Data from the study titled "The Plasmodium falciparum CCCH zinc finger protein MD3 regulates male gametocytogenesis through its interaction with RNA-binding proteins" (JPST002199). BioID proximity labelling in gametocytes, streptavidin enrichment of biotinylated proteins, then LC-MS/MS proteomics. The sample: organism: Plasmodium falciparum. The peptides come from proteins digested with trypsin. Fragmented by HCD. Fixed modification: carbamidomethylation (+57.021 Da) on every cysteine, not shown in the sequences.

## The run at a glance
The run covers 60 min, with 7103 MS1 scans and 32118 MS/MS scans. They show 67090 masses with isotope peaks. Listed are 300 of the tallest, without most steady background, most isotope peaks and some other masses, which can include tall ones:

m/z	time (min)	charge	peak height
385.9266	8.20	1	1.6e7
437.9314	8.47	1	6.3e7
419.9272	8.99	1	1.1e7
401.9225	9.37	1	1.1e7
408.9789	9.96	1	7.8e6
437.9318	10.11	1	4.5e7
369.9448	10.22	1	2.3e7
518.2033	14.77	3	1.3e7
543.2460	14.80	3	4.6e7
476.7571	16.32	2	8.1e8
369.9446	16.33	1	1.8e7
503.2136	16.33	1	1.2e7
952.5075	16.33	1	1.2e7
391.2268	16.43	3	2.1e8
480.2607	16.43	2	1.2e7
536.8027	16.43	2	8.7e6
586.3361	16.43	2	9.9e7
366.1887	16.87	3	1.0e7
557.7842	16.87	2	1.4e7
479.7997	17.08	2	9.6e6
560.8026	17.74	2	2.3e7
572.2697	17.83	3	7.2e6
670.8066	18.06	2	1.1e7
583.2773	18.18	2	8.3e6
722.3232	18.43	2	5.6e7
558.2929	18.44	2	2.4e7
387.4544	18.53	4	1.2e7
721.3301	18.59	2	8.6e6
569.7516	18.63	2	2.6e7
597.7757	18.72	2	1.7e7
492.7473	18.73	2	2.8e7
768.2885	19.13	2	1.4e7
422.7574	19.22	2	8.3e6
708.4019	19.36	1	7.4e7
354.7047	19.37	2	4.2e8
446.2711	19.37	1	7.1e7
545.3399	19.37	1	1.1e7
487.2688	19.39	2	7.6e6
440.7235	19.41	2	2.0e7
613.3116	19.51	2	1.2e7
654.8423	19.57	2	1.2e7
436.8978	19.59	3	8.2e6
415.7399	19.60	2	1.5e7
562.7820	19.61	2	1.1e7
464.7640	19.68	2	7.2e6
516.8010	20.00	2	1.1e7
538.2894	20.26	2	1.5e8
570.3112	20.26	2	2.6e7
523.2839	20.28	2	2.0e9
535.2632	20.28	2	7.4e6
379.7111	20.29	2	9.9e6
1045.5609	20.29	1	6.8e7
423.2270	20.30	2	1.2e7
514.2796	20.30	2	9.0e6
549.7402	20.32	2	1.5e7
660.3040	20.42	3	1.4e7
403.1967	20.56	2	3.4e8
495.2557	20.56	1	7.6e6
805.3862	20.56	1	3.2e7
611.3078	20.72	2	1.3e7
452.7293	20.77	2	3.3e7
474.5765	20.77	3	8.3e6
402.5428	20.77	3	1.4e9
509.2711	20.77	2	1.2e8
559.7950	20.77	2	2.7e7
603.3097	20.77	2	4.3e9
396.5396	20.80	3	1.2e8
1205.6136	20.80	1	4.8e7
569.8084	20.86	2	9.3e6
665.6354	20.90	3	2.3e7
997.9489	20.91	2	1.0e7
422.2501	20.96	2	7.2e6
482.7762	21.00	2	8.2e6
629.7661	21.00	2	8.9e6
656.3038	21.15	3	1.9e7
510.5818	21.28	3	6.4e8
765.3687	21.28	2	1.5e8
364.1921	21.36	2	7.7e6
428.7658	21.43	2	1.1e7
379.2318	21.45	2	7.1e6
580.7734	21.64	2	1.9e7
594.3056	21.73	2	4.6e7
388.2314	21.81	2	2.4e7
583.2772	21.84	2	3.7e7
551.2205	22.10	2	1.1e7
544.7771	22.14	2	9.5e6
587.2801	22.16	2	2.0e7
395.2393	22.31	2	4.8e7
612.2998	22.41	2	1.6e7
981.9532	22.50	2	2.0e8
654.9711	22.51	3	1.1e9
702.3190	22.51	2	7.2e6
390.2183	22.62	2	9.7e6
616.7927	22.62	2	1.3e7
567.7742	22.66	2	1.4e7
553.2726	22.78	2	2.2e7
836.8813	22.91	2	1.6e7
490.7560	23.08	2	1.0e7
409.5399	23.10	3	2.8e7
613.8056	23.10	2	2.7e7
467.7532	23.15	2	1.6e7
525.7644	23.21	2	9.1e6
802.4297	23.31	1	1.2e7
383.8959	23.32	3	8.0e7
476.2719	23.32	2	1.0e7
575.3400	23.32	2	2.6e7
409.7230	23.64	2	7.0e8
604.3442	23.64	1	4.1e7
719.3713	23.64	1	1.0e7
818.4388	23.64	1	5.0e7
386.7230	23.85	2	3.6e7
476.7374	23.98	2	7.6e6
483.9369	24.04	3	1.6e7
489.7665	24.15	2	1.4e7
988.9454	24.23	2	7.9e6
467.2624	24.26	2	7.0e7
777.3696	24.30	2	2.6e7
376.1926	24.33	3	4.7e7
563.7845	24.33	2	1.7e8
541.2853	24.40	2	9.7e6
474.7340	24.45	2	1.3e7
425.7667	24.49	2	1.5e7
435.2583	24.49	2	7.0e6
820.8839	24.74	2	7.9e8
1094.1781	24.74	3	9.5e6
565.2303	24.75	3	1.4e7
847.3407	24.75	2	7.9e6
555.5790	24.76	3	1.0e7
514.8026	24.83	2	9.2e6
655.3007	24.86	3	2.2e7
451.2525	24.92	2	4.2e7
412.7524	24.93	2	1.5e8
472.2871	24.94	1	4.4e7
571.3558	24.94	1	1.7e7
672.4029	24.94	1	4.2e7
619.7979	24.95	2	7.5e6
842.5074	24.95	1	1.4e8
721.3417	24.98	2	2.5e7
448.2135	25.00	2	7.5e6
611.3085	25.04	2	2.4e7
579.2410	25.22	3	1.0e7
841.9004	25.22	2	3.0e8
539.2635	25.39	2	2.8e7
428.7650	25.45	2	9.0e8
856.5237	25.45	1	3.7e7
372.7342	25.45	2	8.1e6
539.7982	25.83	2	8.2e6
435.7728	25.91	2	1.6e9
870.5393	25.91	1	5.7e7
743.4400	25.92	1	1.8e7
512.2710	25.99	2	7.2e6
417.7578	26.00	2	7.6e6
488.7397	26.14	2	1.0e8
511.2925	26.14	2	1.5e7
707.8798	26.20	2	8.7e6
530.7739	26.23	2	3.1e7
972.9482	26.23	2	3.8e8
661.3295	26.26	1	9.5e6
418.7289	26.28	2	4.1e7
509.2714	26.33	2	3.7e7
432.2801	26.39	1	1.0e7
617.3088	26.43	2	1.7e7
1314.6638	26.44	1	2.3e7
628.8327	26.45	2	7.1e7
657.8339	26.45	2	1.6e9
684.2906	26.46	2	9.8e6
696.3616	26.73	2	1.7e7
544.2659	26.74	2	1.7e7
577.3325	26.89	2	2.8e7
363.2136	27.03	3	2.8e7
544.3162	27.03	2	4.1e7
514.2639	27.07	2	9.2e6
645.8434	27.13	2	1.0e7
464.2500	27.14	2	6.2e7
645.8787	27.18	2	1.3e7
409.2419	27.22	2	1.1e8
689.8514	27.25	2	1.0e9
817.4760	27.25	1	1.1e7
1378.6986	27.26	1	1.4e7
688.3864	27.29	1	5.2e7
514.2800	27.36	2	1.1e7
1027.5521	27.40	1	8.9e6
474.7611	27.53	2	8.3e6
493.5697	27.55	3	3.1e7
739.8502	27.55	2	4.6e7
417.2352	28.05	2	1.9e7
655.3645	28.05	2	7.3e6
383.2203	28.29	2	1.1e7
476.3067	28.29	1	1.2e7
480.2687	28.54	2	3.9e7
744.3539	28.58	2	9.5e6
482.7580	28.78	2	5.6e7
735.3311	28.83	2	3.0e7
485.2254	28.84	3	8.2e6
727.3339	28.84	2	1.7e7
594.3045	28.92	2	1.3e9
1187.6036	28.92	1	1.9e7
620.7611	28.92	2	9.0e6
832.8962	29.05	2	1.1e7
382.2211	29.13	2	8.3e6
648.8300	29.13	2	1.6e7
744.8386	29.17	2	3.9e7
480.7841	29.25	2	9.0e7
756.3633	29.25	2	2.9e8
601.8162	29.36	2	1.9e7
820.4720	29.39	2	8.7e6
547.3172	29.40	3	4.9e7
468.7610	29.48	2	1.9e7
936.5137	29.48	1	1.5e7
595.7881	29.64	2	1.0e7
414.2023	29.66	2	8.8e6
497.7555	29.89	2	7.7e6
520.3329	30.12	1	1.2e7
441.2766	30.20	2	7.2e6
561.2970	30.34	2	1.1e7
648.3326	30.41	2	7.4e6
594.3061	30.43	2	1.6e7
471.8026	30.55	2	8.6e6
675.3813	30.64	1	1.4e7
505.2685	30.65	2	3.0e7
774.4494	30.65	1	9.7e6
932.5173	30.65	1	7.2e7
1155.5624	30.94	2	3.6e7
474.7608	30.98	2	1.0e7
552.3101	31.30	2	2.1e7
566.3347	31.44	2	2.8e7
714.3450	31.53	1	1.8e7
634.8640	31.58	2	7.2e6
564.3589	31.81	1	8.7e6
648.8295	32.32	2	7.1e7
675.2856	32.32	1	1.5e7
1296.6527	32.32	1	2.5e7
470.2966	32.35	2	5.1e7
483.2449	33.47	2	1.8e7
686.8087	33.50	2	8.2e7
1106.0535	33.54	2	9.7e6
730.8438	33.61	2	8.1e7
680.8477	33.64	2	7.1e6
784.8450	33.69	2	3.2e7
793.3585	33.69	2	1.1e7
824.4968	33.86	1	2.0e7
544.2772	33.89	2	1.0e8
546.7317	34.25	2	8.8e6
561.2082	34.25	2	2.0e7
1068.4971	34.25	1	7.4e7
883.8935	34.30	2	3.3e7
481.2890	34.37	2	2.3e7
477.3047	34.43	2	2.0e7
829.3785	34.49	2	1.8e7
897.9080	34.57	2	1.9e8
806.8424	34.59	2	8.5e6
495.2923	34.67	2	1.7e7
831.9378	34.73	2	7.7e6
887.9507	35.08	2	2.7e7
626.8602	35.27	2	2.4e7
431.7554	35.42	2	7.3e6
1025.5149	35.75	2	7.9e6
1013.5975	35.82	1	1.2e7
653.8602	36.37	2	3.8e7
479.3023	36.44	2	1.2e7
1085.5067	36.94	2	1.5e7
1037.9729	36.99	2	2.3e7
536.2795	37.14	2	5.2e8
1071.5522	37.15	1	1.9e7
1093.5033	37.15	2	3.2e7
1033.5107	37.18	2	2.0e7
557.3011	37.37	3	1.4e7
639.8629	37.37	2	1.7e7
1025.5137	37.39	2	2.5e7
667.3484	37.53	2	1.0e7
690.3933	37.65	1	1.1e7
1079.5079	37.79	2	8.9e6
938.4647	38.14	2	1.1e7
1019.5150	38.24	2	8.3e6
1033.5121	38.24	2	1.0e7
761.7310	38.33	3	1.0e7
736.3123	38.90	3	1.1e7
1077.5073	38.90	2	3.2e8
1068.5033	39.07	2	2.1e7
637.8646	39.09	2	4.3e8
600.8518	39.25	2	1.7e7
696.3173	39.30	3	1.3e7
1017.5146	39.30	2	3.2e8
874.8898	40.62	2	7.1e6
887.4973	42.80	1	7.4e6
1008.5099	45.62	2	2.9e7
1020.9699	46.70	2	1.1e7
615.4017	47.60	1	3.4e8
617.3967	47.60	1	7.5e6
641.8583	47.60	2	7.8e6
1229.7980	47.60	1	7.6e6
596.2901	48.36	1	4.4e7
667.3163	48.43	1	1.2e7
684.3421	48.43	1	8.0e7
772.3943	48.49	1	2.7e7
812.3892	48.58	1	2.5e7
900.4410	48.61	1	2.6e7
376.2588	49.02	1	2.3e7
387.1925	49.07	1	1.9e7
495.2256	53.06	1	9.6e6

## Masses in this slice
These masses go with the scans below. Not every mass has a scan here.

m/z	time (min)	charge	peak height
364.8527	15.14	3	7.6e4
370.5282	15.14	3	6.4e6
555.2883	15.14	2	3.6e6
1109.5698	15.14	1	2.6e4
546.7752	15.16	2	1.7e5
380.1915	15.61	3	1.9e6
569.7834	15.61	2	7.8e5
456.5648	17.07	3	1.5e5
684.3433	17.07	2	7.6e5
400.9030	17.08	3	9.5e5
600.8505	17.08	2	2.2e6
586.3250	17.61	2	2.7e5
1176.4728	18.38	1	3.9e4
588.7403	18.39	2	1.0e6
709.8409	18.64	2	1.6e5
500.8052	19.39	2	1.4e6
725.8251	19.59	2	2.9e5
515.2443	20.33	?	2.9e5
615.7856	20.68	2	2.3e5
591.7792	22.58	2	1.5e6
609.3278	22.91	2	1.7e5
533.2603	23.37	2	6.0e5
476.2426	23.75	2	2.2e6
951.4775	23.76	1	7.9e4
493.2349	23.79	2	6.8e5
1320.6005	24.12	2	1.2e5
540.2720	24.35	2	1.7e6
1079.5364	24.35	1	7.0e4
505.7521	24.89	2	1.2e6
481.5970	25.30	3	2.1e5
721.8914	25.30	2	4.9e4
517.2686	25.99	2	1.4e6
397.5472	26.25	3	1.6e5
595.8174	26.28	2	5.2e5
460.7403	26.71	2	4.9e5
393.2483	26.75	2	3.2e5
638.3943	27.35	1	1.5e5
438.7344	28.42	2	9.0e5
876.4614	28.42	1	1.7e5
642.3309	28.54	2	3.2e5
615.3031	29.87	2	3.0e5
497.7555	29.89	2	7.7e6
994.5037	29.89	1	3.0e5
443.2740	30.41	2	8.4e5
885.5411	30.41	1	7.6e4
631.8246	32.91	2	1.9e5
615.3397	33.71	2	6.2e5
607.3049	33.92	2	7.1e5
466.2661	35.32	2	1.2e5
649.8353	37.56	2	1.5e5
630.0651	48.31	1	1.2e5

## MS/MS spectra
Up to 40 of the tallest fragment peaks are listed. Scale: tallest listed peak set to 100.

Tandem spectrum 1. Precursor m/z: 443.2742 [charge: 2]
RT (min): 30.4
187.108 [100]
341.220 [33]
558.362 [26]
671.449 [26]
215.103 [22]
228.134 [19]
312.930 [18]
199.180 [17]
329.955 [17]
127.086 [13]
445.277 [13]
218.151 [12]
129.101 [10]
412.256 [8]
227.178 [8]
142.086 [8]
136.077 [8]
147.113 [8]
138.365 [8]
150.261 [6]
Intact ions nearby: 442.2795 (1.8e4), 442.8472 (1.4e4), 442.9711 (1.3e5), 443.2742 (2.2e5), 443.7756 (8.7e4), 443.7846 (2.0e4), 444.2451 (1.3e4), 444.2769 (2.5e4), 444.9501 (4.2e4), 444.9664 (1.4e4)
Peak annotations:
y1	147.113
y2	218.151
y4	445.277
y5	558.362
y6	671.449
b2	215.103
y1-H2O	129.101
a2	187.108
internal IN	228.134
internal IIN	341.220
internal INIA	412.256
Best hit: DVIINIAK
Confidence: strong
Alternatives: none found

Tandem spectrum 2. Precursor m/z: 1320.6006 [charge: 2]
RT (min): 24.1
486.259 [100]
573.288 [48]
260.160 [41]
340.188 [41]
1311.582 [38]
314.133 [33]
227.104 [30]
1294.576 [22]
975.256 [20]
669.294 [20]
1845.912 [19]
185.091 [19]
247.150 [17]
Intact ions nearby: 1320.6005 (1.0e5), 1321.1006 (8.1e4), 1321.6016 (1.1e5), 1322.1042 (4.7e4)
Peak annotations:
y2	260.160
y4	486.259
y5	573.288
b2	185.091
b13	1311.582
internal PE	227.104
internal ESP	314.133
internal PEL	340.188
Best hit: SPTAQPEQAENSAPTAEQTESPELQ
Confidence: weak
Alternatives: none found

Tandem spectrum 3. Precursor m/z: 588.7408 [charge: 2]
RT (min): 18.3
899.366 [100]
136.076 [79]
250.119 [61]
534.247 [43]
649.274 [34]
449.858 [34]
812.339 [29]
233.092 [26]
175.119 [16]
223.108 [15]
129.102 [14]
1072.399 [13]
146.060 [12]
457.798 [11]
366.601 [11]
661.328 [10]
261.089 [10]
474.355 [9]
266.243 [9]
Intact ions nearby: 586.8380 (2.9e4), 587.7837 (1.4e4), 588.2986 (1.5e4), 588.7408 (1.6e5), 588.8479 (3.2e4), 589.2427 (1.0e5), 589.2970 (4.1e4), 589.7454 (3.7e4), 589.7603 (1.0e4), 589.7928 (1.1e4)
Peak annotations:
y1	175.119
y4	534.247
y5	649.274
y6	812.339
y7	899.366
b2-NH3	261.089
a2	250.119
Imm-Y	136.076
Best hit: NYSYDNMNR
Confidence: very strong
Alternatives: none found

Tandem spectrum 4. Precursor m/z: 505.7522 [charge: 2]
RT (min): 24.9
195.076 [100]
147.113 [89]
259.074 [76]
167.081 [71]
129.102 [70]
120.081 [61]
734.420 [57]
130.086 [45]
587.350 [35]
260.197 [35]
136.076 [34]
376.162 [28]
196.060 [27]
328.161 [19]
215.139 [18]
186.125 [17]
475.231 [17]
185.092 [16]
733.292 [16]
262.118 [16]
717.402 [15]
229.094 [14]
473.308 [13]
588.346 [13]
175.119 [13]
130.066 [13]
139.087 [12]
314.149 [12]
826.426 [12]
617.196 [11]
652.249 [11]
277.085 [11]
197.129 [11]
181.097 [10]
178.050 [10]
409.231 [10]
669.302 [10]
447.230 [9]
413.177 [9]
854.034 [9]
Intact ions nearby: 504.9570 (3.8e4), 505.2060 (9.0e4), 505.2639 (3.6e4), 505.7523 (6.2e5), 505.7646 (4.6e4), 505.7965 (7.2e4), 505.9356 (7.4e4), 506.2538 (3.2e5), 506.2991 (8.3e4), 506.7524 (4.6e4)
Peak annotations:
y1	147.113
y2	260.197
y4	473.308
y5	587.350
y6	734.420
b2	277.085
y1-H2O	129.102
y1-NH3	130.086
b2-H2O	259.074
b6-H2O	733.292
internal NN	229.094
internal FN	262.118
internal NNV	328.161
internal FNN	376.162
internal FNNV	475.231
Imm-F	120.081
Best hit: EM(+15.99)FNNVLK
Confidence: very strong
Alternatives: none found

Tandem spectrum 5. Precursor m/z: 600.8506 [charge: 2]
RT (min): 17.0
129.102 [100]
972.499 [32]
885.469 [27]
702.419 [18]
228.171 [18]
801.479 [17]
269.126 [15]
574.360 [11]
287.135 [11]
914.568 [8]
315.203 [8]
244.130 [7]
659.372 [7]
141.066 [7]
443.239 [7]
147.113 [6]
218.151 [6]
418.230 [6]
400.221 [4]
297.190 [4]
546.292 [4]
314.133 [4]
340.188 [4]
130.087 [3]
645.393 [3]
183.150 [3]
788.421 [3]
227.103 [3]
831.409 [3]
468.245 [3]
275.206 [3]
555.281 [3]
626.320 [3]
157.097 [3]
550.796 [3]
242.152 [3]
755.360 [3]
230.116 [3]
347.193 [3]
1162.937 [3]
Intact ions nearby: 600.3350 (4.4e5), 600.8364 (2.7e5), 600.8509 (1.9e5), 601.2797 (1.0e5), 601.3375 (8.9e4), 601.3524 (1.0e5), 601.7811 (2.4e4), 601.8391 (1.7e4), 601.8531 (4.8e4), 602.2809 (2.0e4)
Peak annotations:
y1	147.113
y2	275.206
y5	574.360
y6	645.393
y7	702.419
y8	801.479
y9	914.568
b3	287.135
b4	400.221
y1-H2O	129.102
y1-NH3	130.087
b2-H2O	141.066
b3-H2O	269.126
Best hit: GTQIVGAPTTKK
Confidence: very strong
Alternatives: none found

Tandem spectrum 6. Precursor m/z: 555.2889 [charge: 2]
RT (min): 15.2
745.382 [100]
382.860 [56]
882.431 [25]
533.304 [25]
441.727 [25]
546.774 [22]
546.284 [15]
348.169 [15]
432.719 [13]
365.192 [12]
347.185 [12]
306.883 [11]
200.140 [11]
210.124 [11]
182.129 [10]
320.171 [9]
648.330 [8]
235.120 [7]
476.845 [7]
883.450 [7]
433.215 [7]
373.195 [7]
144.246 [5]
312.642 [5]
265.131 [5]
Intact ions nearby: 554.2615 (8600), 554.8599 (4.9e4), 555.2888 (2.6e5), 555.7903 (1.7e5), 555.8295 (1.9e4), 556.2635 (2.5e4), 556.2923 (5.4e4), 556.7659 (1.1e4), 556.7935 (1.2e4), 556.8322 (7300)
Peak annotations:
y5	533.304
y6	648.330
y7	745.382
y7++	373.195
y8++	441.727
b3	365.192
y8-H2O++	432.719
y8-NH3++	433.215
b2-H2O	210.124
b3-H2O	347.185
b3-NH3	348.169
a2	200.140
parent-H2O++	546.284
parent-NH3++	546.774
internal HP	235.120
Best hit: QVHPDTGISR
Confidence: strong
Alternatives: none found

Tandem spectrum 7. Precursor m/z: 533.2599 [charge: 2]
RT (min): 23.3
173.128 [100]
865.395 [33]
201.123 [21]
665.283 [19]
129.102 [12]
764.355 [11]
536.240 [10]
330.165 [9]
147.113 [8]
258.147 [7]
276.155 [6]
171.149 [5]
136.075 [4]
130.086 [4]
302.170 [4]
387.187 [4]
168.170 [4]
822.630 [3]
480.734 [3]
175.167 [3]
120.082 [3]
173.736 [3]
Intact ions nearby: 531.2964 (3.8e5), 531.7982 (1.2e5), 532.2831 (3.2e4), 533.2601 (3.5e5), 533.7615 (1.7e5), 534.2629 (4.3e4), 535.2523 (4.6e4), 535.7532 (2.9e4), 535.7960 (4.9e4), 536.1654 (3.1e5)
Peak annotations:
y1	147.113
y2	276.155
y4	536.240
y5	665.283
y6	764.355
y7	865.395
b2	201.123
b3	302.170
y1-H2O	129.102
y1-NH3	130.086
y2-H2O	258.147
y3-H2O	387.187
y8-H2O++	480.734
a2	173.128
internal TVE	330.165
Best hit: SITVEMEEK
Confidence: very strong
Alternatives: none found

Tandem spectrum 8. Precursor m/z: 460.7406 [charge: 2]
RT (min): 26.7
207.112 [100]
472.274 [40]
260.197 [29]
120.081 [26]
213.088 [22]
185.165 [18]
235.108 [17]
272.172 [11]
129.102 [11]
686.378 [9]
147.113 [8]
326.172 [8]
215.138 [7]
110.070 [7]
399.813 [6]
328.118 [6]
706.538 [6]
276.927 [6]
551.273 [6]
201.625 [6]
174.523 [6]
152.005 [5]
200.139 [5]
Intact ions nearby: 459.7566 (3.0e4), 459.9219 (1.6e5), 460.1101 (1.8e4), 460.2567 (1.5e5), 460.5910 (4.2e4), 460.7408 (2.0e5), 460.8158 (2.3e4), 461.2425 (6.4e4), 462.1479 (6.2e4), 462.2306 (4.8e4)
Peak annotations:
y1	147.113
y2	260.197
y4	472.274
y6	686.378
b2	235.108
y1-H2O	129.102
a2	207.112
internal DP	213.088
internal PDI	326.172
Imm-F	120.081
Best hit: SFVDPDIK
Confidence: strong
Alternatives: none found

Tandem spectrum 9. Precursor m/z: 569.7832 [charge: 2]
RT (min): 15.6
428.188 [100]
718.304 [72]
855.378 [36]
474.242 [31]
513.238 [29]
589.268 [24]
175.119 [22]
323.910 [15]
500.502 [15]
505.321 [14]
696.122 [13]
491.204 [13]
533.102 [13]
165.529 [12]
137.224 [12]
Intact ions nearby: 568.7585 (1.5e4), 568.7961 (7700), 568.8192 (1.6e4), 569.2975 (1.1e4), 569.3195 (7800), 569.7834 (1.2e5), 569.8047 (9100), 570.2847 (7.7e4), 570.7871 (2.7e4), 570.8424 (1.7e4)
Peak annotations:
y1	175.119
y4	474.242
y5	589.268
y6	718.304
y7++	428.188
y9++	513.238
Best hit: LGIHEDNANR
Confidence: very strong
Alternatives: none found

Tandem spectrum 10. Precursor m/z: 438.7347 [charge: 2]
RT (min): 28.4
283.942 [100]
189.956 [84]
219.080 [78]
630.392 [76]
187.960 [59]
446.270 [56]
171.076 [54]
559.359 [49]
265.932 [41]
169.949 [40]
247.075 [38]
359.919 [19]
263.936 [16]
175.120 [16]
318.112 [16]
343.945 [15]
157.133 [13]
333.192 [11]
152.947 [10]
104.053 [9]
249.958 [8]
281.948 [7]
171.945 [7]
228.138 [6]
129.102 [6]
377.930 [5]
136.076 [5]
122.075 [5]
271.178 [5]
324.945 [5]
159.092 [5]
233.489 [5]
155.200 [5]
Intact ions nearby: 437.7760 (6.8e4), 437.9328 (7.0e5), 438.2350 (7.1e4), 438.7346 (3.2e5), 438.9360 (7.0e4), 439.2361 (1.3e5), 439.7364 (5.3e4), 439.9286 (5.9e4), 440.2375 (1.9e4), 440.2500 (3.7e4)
Peak annotations:
y1	175.120
y4	446.270
y5	559.359
y6	630.392
b2	247.075
b3	318.112
y2-NH3	271.178
a2	219.080
Imm-M	104.053
Best hit: DMAISALR
Confidence: very strong
Alternatives: none found

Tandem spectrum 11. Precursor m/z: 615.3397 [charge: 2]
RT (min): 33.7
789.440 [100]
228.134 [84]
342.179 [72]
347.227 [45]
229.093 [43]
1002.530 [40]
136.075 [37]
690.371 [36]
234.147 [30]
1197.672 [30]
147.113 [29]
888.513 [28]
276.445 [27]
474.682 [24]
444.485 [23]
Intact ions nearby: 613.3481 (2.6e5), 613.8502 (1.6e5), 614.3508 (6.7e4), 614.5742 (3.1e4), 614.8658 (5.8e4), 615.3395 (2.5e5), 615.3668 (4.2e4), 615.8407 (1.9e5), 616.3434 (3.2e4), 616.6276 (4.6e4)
Peak annotations:
y1	147.113
y2	234.147
y3	347.227
y6	690.371
y7	789.440
y8	888.513
y9	1002.530
b2	228.134
b3	342.179
internal NN	229.093
Best hit: INNVVDDIISK
Confidence: very strong
Alternatives: none found

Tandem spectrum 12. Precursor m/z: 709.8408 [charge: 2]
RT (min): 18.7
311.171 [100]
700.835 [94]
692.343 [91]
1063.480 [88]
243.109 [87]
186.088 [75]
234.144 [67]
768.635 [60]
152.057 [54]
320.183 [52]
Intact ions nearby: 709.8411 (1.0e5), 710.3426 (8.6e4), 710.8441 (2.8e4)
Peak annotations:
y2	234.144
y6	692.343
y9	1063.480
b2	186.088
b3	243.109
parent-H2O++	700.835
Best hit: QGGIENQSLEESK
Confidence: strong
Alternatives: none found

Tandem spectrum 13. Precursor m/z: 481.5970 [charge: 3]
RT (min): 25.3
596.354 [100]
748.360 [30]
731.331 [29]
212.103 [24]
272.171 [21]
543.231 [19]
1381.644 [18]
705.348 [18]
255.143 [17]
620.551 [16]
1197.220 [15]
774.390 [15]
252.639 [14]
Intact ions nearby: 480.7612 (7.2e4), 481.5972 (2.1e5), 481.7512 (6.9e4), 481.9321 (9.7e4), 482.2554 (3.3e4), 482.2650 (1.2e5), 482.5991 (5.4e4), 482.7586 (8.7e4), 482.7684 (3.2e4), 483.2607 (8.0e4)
Peak annotations:
y2	272.171
y5	596.354
b6	748.360
y2-NH3	255.143
b6-NH3	731.331
internal PN	212.103
Best hit: KYIDNNVPNLPR
Confidence: strong
Alternatives: none found

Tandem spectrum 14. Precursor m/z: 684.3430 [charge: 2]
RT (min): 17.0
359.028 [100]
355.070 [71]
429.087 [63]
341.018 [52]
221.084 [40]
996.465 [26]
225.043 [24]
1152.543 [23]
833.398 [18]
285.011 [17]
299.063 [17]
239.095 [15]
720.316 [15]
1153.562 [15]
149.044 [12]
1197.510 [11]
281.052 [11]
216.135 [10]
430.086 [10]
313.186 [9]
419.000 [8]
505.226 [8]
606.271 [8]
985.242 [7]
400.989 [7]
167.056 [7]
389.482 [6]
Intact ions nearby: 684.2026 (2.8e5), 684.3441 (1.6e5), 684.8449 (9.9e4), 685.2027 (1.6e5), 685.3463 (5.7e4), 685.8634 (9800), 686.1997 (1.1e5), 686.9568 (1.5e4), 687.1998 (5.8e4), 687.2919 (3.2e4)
Peak annotations:
y4	505.226
y5	606.271
y6	720.316
y7	833.398
y8	996.465
y10	1152.543
b2	216.135
Best hit: SKGVYINTNDEK
Confidence: very strong
Alternatives: none found

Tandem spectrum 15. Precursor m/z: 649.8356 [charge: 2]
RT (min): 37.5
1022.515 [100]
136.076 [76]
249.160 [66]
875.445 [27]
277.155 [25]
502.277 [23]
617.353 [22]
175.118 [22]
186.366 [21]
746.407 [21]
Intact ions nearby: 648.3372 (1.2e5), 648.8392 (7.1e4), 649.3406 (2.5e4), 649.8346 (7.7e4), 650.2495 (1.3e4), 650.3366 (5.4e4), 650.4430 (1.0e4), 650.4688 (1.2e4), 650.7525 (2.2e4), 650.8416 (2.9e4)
Peak annotations:
y1	175.118
y5	617.353
y6	746.407
y7	875.445
y8	1022.515
b2	277.155
a2	249.160
Imm-Y	136.076
Best hit: LYFEELSLER
Confidence: very strong
Alternatives: none found

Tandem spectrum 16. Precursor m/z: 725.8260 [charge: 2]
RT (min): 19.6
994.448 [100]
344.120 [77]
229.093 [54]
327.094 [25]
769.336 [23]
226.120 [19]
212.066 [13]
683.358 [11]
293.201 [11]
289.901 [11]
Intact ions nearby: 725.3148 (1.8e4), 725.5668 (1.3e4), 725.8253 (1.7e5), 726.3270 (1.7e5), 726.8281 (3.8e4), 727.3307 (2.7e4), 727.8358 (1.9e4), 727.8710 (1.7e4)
Peak annotations:
y6	769.336
y8	994.448
b2	229.093
b3	344.120
b2-NH3	212.066
b3-NH3	327.094
internal PQ	226.120
Best hit: NNDLPQYEESNK
Confidence: strong
Alternatives: none found

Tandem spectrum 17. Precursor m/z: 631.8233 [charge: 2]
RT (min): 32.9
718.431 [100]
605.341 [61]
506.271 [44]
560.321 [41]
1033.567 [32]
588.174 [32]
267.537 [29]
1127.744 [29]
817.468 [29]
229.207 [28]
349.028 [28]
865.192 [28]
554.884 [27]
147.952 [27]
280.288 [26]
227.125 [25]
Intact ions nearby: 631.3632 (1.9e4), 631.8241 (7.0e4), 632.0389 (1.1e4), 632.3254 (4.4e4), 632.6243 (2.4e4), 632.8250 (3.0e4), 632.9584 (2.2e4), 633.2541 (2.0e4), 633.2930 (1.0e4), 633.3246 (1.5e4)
Peak annotations:
y4	506.271
y5	605.341
y6	718.431
y9	1033.567
Best hit: DNDTVIVMVTR
Confidence: strong
Alternatives: none found

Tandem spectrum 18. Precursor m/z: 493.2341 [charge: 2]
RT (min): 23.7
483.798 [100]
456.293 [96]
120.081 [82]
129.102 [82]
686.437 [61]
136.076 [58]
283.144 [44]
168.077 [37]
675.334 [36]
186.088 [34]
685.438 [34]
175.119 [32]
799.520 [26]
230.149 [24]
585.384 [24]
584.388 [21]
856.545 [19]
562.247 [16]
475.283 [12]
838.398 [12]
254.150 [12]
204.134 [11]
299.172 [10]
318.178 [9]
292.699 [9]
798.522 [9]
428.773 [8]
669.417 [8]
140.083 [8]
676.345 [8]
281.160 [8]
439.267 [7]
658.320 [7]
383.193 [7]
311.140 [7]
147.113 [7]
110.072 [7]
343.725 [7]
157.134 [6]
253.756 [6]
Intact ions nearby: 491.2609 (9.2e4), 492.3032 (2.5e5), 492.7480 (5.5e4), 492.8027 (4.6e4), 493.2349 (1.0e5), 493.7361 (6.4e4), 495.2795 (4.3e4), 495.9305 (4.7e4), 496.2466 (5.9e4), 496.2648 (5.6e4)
Peak annotations:
y1	147.113
y2	204.134
y3	318.178
y5	562.247
y6	675.334
y7	838.398
b2	311.140
y1-H2O	129.102
a2	283.144
Imm-F	120.081
Imm-Y	136.076
Best hit: FYLDENGK
Confidence: very strong
Alternatives: none found

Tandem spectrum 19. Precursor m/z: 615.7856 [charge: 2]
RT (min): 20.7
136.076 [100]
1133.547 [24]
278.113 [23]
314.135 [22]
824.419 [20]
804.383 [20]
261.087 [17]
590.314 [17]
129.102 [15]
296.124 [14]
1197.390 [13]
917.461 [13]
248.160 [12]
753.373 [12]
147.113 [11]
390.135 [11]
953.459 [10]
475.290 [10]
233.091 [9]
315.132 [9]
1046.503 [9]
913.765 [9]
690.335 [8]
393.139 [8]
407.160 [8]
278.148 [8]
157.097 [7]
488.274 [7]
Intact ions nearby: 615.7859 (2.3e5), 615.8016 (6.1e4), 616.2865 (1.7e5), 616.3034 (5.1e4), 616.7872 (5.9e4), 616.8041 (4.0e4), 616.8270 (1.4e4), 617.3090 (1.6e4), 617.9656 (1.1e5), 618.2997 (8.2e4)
Peak annotations:
y1	147.113
y2	248.160
y4	475.290
y5	590.314
y6	753.373
y7	824.419
y8	953.459
b2	278.113
b3	407.160
y1-H2O	129.102
b2-NH3	261.087
b3-NH3	390.135
internal NEA	315.132
internal YDN	393.139
Imm-Y	136.076
Best hit: YNEAYDNITK
Confidence: very strong
Alternatives: none found

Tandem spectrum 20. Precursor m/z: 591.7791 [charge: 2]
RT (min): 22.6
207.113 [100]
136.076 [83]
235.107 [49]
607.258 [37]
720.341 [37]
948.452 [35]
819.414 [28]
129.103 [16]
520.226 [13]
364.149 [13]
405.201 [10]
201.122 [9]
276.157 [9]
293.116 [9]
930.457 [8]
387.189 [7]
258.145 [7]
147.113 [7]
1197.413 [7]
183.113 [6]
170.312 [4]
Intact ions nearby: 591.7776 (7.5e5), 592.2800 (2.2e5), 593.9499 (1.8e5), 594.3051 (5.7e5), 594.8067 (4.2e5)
Peak annotations:
y1	147.113
y2	276.157
y3	405.201
y4	520.226
y5	607.258
y6	720.341
y7	819.414
y8	948.452
b2	235.107
b3	364.149
y1-H2O	129.103
y2-H2O	258.145
y3-H2O	387.189
y8-H2O	930.457
a2	207.113
internal LS-H2O	183.113
internal LS	201.122
internal YE	293.116
Imm-Y	136.076
Best hit: AYEVLSDEEK
Confidence: very strong
Alternatives: none found

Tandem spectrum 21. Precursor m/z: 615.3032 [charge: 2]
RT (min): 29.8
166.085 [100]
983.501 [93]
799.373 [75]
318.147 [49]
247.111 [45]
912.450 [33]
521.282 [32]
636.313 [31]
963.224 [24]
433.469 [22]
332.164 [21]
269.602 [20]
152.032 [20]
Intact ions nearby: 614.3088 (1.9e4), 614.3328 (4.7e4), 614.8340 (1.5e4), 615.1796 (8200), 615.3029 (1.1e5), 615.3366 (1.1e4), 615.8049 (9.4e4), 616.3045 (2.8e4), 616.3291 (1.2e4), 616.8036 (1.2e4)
Peak annotations:
y4	521.282
y5	636.313
y6	799.373
y7	912.450
y8	983.501
b2	247.111
b3	318.147
internal M(+15.99)AL	332.164
Best hit: VM(+15.99)ALYDFQAR
Confidence: very strong
Alternatives: none found

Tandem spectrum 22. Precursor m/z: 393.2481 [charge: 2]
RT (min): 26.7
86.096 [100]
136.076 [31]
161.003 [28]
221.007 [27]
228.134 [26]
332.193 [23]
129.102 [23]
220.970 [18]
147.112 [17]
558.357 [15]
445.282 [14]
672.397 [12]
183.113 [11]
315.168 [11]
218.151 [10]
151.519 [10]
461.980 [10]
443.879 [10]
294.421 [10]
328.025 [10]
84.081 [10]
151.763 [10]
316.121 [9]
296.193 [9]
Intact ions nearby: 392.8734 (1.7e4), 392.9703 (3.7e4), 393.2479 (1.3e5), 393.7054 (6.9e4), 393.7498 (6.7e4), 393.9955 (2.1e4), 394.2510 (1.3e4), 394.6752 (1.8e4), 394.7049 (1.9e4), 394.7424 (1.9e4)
Peak annotations:
y1	147.112
y2	218.151
y3	332.193
y4	445.282
y5	558.357
y6	672.397
b2	228.134
y1-H2O	129.102
y3-NH3	315.168
Imm-K-NH3	84.081
Imm-L/I	86.096
Best hit: LNILNAK
Confidence: moderate
Alternatives: INLLNAK (very weak)
I/L variants: identical fragment masses.

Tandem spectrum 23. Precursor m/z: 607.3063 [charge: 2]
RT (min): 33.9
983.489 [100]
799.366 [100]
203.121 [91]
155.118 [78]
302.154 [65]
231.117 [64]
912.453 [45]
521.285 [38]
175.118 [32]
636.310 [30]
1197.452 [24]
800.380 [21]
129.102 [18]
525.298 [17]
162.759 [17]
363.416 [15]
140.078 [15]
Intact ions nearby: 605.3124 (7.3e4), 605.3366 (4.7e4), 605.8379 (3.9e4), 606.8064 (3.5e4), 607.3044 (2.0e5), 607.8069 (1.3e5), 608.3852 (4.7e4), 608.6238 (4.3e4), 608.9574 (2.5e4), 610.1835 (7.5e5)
Against scan 21, this peptide measures about 15.99 Da lighter. Shared peaks include scan 21's y4, y5, y6, y7 and y8. Shifted by that mass: scan 21's b2 to 231.117, b3 to 302.154.
Peak annotations:
y1	175.118
y4	521.285
y5	636.310
y6	799.366
y7	912.453
y8	983.489
b2	231.117
b3	302.154
a2	203.121
Best hit: VMALYDFQAR
Confidence: very strong
Alternatives: none found

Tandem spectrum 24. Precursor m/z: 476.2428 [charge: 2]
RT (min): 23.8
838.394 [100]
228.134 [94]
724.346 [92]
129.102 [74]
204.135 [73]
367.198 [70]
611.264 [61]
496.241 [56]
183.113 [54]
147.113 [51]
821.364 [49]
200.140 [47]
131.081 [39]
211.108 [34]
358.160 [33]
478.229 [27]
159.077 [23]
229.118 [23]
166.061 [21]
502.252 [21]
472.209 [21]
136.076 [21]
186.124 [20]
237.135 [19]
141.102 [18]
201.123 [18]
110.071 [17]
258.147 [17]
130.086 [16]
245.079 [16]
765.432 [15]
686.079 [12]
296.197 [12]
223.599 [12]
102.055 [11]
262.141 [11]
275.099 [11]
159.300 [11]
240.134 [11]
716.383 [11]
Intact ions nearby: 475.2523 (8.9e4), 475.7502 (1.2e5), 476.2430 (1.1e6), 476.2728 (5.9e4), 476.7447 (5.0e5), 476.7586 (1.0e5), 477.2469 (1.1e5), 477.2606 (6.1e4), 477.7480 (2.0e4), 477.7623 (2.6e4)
Peak annotations:
y1	147.113
y2	204.135
y3	367.198
y4	496.241
y5	611.264
y6	724.346
y7	838.394
b2	228.134
y1-H2O	129.102
y1-NH3	130.086
y2-H2O	186.124
y4-H2O	478.229
y7-NH3	821.364
b2-NH3	211.108
a2	200.140
internal LD-CO	201.123
internal LD	229.118
internal DE	245.079
internal LDE	358.160
Imm-E	102.055
Imm-Y	136.076
Best hit: INLDEYGK
Confidence: very strong
Alternatives: none found

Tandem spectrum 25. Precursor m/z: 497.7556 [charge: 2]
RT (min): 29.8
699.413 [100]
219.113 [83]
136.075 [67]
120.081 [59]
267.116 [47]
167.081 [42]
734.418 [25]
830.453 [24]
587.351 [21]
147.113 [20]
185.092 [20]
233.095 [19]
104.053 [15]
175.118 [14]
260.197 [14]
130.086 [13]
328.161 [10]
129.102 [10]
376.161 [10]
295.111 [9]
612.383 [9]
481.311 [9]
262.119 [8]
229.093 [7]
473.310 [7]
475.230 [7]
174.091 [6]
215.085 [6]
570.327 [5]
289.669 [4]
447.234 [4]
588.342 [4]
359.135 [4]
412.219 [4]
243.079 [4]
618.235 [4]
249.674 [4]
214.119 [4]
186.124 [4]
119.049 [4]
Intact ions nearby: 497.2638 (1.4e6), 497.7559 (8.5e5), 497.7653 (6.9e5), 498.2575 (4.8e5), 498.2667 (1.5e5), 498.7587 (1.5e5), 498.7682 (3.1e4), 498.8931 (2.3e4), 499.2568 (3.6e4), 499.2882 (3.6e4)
Relative to scan 4, this peptide measures about 15.99 Da lighter. Shared peaks include that scan's y1, y2, y4, y5 and y6.
Peak annotations:
y1	147.113
y2	260.197
y4	473.310
y5	587.351
y6	734.418
y1-H2O	129.102
y1-NH3	130.086
y5-NH3	570.327
b2-H2O	243.079
b5-H2O	618.235
a2	233.095
internal NNV	328.161
internal FNN	376.161
internal FNNV	475.230
Imm-M	104.053
Imm-F	120.081
Best hit: EMFNNVLK
Confidence: very strong
Alternatives: none found

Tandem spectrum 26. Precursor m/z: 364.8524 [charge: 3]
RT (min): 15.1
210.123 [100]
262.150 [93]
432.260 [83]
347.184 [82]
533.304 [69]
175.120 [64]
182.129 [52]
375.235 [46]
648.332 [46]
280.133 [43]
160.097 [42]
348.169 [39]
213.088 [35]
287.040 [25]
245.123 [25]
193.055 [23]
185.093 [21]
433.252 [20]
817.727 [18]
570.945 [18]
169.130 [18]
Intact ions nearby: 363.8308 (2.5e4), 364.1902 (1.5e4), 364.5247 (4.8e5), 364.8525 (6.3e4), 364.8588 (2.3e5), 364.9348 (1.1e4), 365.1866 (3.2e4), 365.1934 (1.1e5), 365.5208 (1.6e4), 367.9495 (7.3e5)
Against scan 6, this peptide measures about 17.03 Da lighter. Shared peaks include that scan's y5 and y6. Moved by the same mass: that scan's b3 to 348.169.
Peak annotations:
y1	175.120
y2	262.150
y3	375.235
y4	432.260
y5	533.304
y6	648.332
b3	348.169
y2-NH3	245.123
internal PD-CO	185.093
internal PD	213.088
Best hit: (-17.03)-QVHPDTGISR
Confidence: very strong
Alternatives: none found

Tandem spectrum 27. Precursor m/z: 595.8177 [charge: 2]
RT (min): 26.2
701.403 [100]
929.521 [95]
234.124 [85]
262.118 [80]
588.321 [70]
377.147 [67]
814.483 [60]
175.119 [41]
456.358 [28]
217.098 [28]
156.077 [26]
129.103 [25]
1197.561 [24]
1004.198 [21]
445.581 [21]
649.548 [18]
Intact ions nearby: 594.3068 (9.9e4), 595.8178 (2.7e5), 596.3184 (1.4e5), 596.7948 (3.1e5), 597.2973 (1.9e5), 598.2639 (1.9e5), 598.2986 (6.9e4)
Peak annotations:
y1	175.119
y5	588.321
y6	701.403
y7	814.483
y8	929.521
b2	262.118
b3	377.147
a2	234.124
Best hit: NFDILNGNKR
Confidence: very strong
Alternatives: none found

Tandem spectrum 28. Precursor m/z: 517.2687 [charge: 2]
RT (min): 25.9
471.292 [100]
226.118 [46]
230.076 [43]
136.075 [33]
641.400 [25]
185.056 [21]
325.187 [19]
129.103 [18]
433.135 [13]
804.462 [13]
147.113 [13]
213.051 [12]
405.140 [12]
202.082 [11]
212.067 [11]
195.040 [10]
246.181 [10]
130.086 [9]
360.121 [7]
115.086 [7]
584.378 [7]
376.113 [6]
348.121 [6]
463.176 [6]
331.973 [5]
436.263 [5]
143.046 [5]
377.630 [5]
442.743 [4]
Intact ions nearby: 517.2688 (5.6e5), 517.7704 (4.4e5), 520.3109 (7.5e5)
Peak annotations:
y1	147.113
y2	246.181
y4	471.292
y5	584.378
y6	641.400
y7	804.462
b2	230.076
y1-H2O	129.103
y1-NH3	130.086
b2-H2O	212.067
b2-NH3	213.051
b3-NH3	376.113
b4-NH3	433.135
a2	202.082
internal PQ	226.118
internal PQV	325.187
Imm-Y	136.075
Best hit: DNYGIPQVK
Confidence: very strong
Alternatives: none found

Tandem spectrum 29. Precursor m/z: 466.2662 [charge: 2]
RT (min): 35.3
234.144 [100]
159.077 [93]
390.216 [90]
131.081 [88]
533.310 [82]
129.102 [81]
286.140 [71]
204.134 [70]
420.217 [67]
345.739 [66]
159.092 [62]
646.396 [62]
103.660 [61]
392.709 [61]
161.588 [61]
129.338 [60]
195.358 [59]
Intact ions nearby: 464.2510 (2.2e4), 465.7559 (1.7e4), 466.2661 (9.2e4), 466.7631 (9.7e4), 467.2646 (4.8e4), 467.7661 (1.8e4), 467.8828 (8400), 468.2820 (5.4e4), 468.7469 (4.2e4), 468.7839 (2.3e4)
Peak annotations:
y2	234.144
y3	420.217
y4	533.310
y5	646.396
b3	286.140
y1-H2O	129.102
Imm-W	159.092
Best hit: GDLLIWSK
Confidence: very strong
Alternatives: none found

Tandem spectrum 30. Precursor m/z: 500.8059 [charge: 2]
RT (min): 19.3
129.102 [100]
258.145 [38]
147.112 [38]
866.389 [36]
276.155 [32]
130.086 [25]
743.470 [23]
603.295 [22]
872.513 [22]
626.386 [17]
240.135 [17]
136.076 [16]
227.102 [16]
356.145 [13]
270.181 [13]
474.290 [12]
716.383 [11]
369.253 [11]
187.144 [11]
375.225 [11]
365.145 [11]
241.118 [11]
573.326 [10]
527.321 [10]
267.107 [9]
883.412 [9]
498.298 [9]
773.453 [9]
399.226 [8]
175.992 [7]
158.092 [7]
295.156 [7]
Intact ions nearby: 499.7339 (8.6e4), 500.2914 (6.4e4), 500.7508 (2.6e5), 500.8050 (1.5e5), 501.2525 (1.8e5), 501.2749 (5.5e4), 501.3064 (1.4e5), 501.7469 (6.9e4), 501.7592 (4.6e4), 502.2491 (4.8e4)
Peak annotations:
y1	147.112
y2	276.155
y3	375.225
y4	474.290
y7	743.470
y8	872.513
b2	258.145
b5	527.321
b6	626.386
y1-H2O	129.102
y1-NH3	130.086
b2-H2O	240.135
b2-NH3	241.118
internal GVI	270.181
internal GVIV	369.253
internal EGVI	399.226
Best hit: KEGVIVVEK
Confidence: very strong
Alternatives: none found

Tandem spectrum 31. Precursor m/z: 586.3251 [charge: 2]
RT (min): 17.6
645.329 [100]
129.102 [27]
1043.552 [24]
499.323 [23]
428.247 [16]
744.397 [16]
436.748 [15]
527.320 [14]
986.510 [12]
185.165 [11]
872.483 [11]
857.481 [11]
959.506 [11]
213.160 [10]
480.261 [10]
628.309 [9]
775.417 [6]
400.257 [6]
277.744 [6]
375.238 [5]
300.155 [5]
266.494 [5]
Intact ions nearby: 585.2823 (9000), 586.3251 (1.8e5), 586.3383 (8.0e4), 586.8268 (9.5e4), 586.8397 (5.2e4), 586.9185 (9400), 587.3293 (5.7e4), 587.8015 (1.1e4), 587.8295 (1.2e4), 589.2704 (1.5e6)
Peak annotations:
y6	645.329
y7	744.397
y8	857.481
y9	986.510
y10	1043.552
b4	428.247
b5	527.320
y6-NH3	628.309
a4	400.257
a5	499.323
internal LV-CO	185.165
internal LV	213.160
internal GEL	300.155
Best hit: KGELVPGTTNR
Confidence: very strong
Alternatives: none found

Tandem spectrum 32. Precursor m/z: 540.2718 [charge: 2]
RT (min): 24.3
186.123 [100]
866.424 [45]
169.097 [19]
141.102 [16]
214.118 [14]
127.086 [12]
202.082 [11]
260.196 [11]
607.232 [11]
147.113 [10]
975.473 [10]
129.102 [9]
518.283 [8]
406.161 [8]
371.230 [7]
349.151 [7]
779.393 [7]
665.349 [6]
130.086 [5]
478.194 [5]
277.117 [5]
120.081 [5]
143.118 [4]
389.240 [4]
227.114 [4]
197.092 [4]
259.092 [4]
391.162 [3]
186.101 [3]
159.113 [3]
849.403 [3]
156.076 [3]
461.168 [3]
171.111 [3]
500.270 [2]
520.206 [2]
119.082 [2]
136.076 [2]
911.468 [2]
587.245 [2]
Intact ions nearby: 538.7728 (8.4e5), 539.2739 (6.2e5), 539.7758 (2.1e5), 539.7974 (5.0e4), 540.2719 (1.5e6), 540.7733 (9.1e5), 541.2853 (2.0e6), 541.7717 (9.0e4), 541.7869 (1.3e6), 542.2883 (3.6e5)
Peak annotations:
y1	147.113
y2	260.196
y3	389.240
y4	518.283
y5	665.349
y6	779.393
y7	866.424
b2	214.118
y1-H2O	129.102
y1-NH3	130.086
y3-H2O	371.230
y4-H2O	500.270
y7-NH3	849.403
b2-NH3	197.092
a2	186.123
internal SN	202.082
internal EE	259.092
internal FE	277.117
internal SNF	349.151
internal NFE	391.162
internal FEE	406.161
internal SNFE	478.194
internal NFEE	520.206
Imm-F	120.081
Best hit: NVSNFEEIK
Confidence: very strong
Alternatives: none found

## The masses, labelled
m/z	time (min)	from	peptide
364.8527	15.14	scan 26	(-17.03)-QVHPDTGISR
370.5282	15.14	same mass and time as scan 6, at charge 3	QVHPDTGISR
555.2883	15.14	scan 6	QVHPDTGISR
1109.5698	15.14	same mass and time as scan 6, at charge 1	QVHPDTGISR
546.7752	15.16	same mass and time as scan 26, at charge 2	(-17.03)-QVHPDTGISR
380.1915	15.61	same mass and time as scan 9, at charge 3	LGIHEDNANR
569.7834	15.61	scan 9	LGIHEDNANR
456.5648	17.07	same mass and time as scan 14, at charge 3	SKGVYINTNDEK
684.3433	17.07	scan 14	SKGVYINTNDEK
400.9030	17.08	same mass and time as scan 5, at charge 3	GTQIVGAPTTKK
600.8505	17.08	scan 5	GTQIVGAPTTKK
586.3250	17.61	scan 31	KGELVPGTTNR
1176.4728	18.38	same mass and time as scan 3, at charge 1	NYSYDNMNR
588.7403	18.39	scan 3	NYSYDNMNR
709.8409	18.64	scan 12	QGGIENQSLEESK
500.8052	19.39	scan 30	KEGVIVVEK
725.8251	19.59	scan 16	NNDLPQYEESNK
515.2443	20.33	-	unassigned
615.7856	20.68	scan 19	YNEAYDNITK
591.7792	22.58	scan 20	AYEVLSDEEK
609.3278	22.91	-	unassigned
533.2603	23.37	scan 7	SITVEMEEK
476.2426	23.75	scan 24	INLDEYGK
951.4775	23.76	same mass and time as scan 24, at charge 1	INLDEYGK
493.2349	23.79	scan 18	FYLDENGK
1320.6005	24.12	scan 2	SPTAQPEQAENSAPTAEQTESPELQ (uncertain)
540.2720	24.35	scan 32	NVSNFEEIK
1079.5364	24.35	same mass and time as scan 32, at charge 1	NVSNFEEIK
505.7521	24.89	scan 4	EM(+15.99)FNNVLK
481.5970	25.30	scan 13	KYIDNNVPNLPR
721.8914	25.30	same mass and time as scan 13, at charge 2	KYIDNNVPNLPR
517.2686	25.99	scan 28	DNYGIPQVK
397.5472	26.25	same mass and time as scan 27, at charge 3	NFDILNGNKR
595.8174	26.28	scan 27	NFDILNGNKR
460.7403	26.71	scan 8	SFVDPDIK
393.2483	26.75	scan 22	LNILNAK (I or L uncertain)
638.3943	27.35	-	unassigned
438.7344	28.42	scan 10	DMAISALR
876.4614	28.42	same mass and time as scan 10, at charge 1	DMAISALR
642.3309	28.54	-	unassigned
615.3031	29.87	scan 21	VM(+15.99)ALYDFQAR
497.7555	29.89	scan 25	EMFNNVLK
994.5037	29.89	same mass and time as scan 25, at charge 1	EMFNNVLK
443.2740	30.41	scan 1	DVIINIAK
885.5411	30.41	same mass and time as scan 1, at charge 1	DVIINIAK
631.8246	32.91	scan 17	DNDTVIVMVTR
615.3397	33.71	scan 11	INNVVDDIISK
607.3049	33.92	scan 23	VMALYDFQAR
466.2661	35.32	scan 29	GDLLIWSK
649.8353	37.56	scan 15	LYFEELSLER
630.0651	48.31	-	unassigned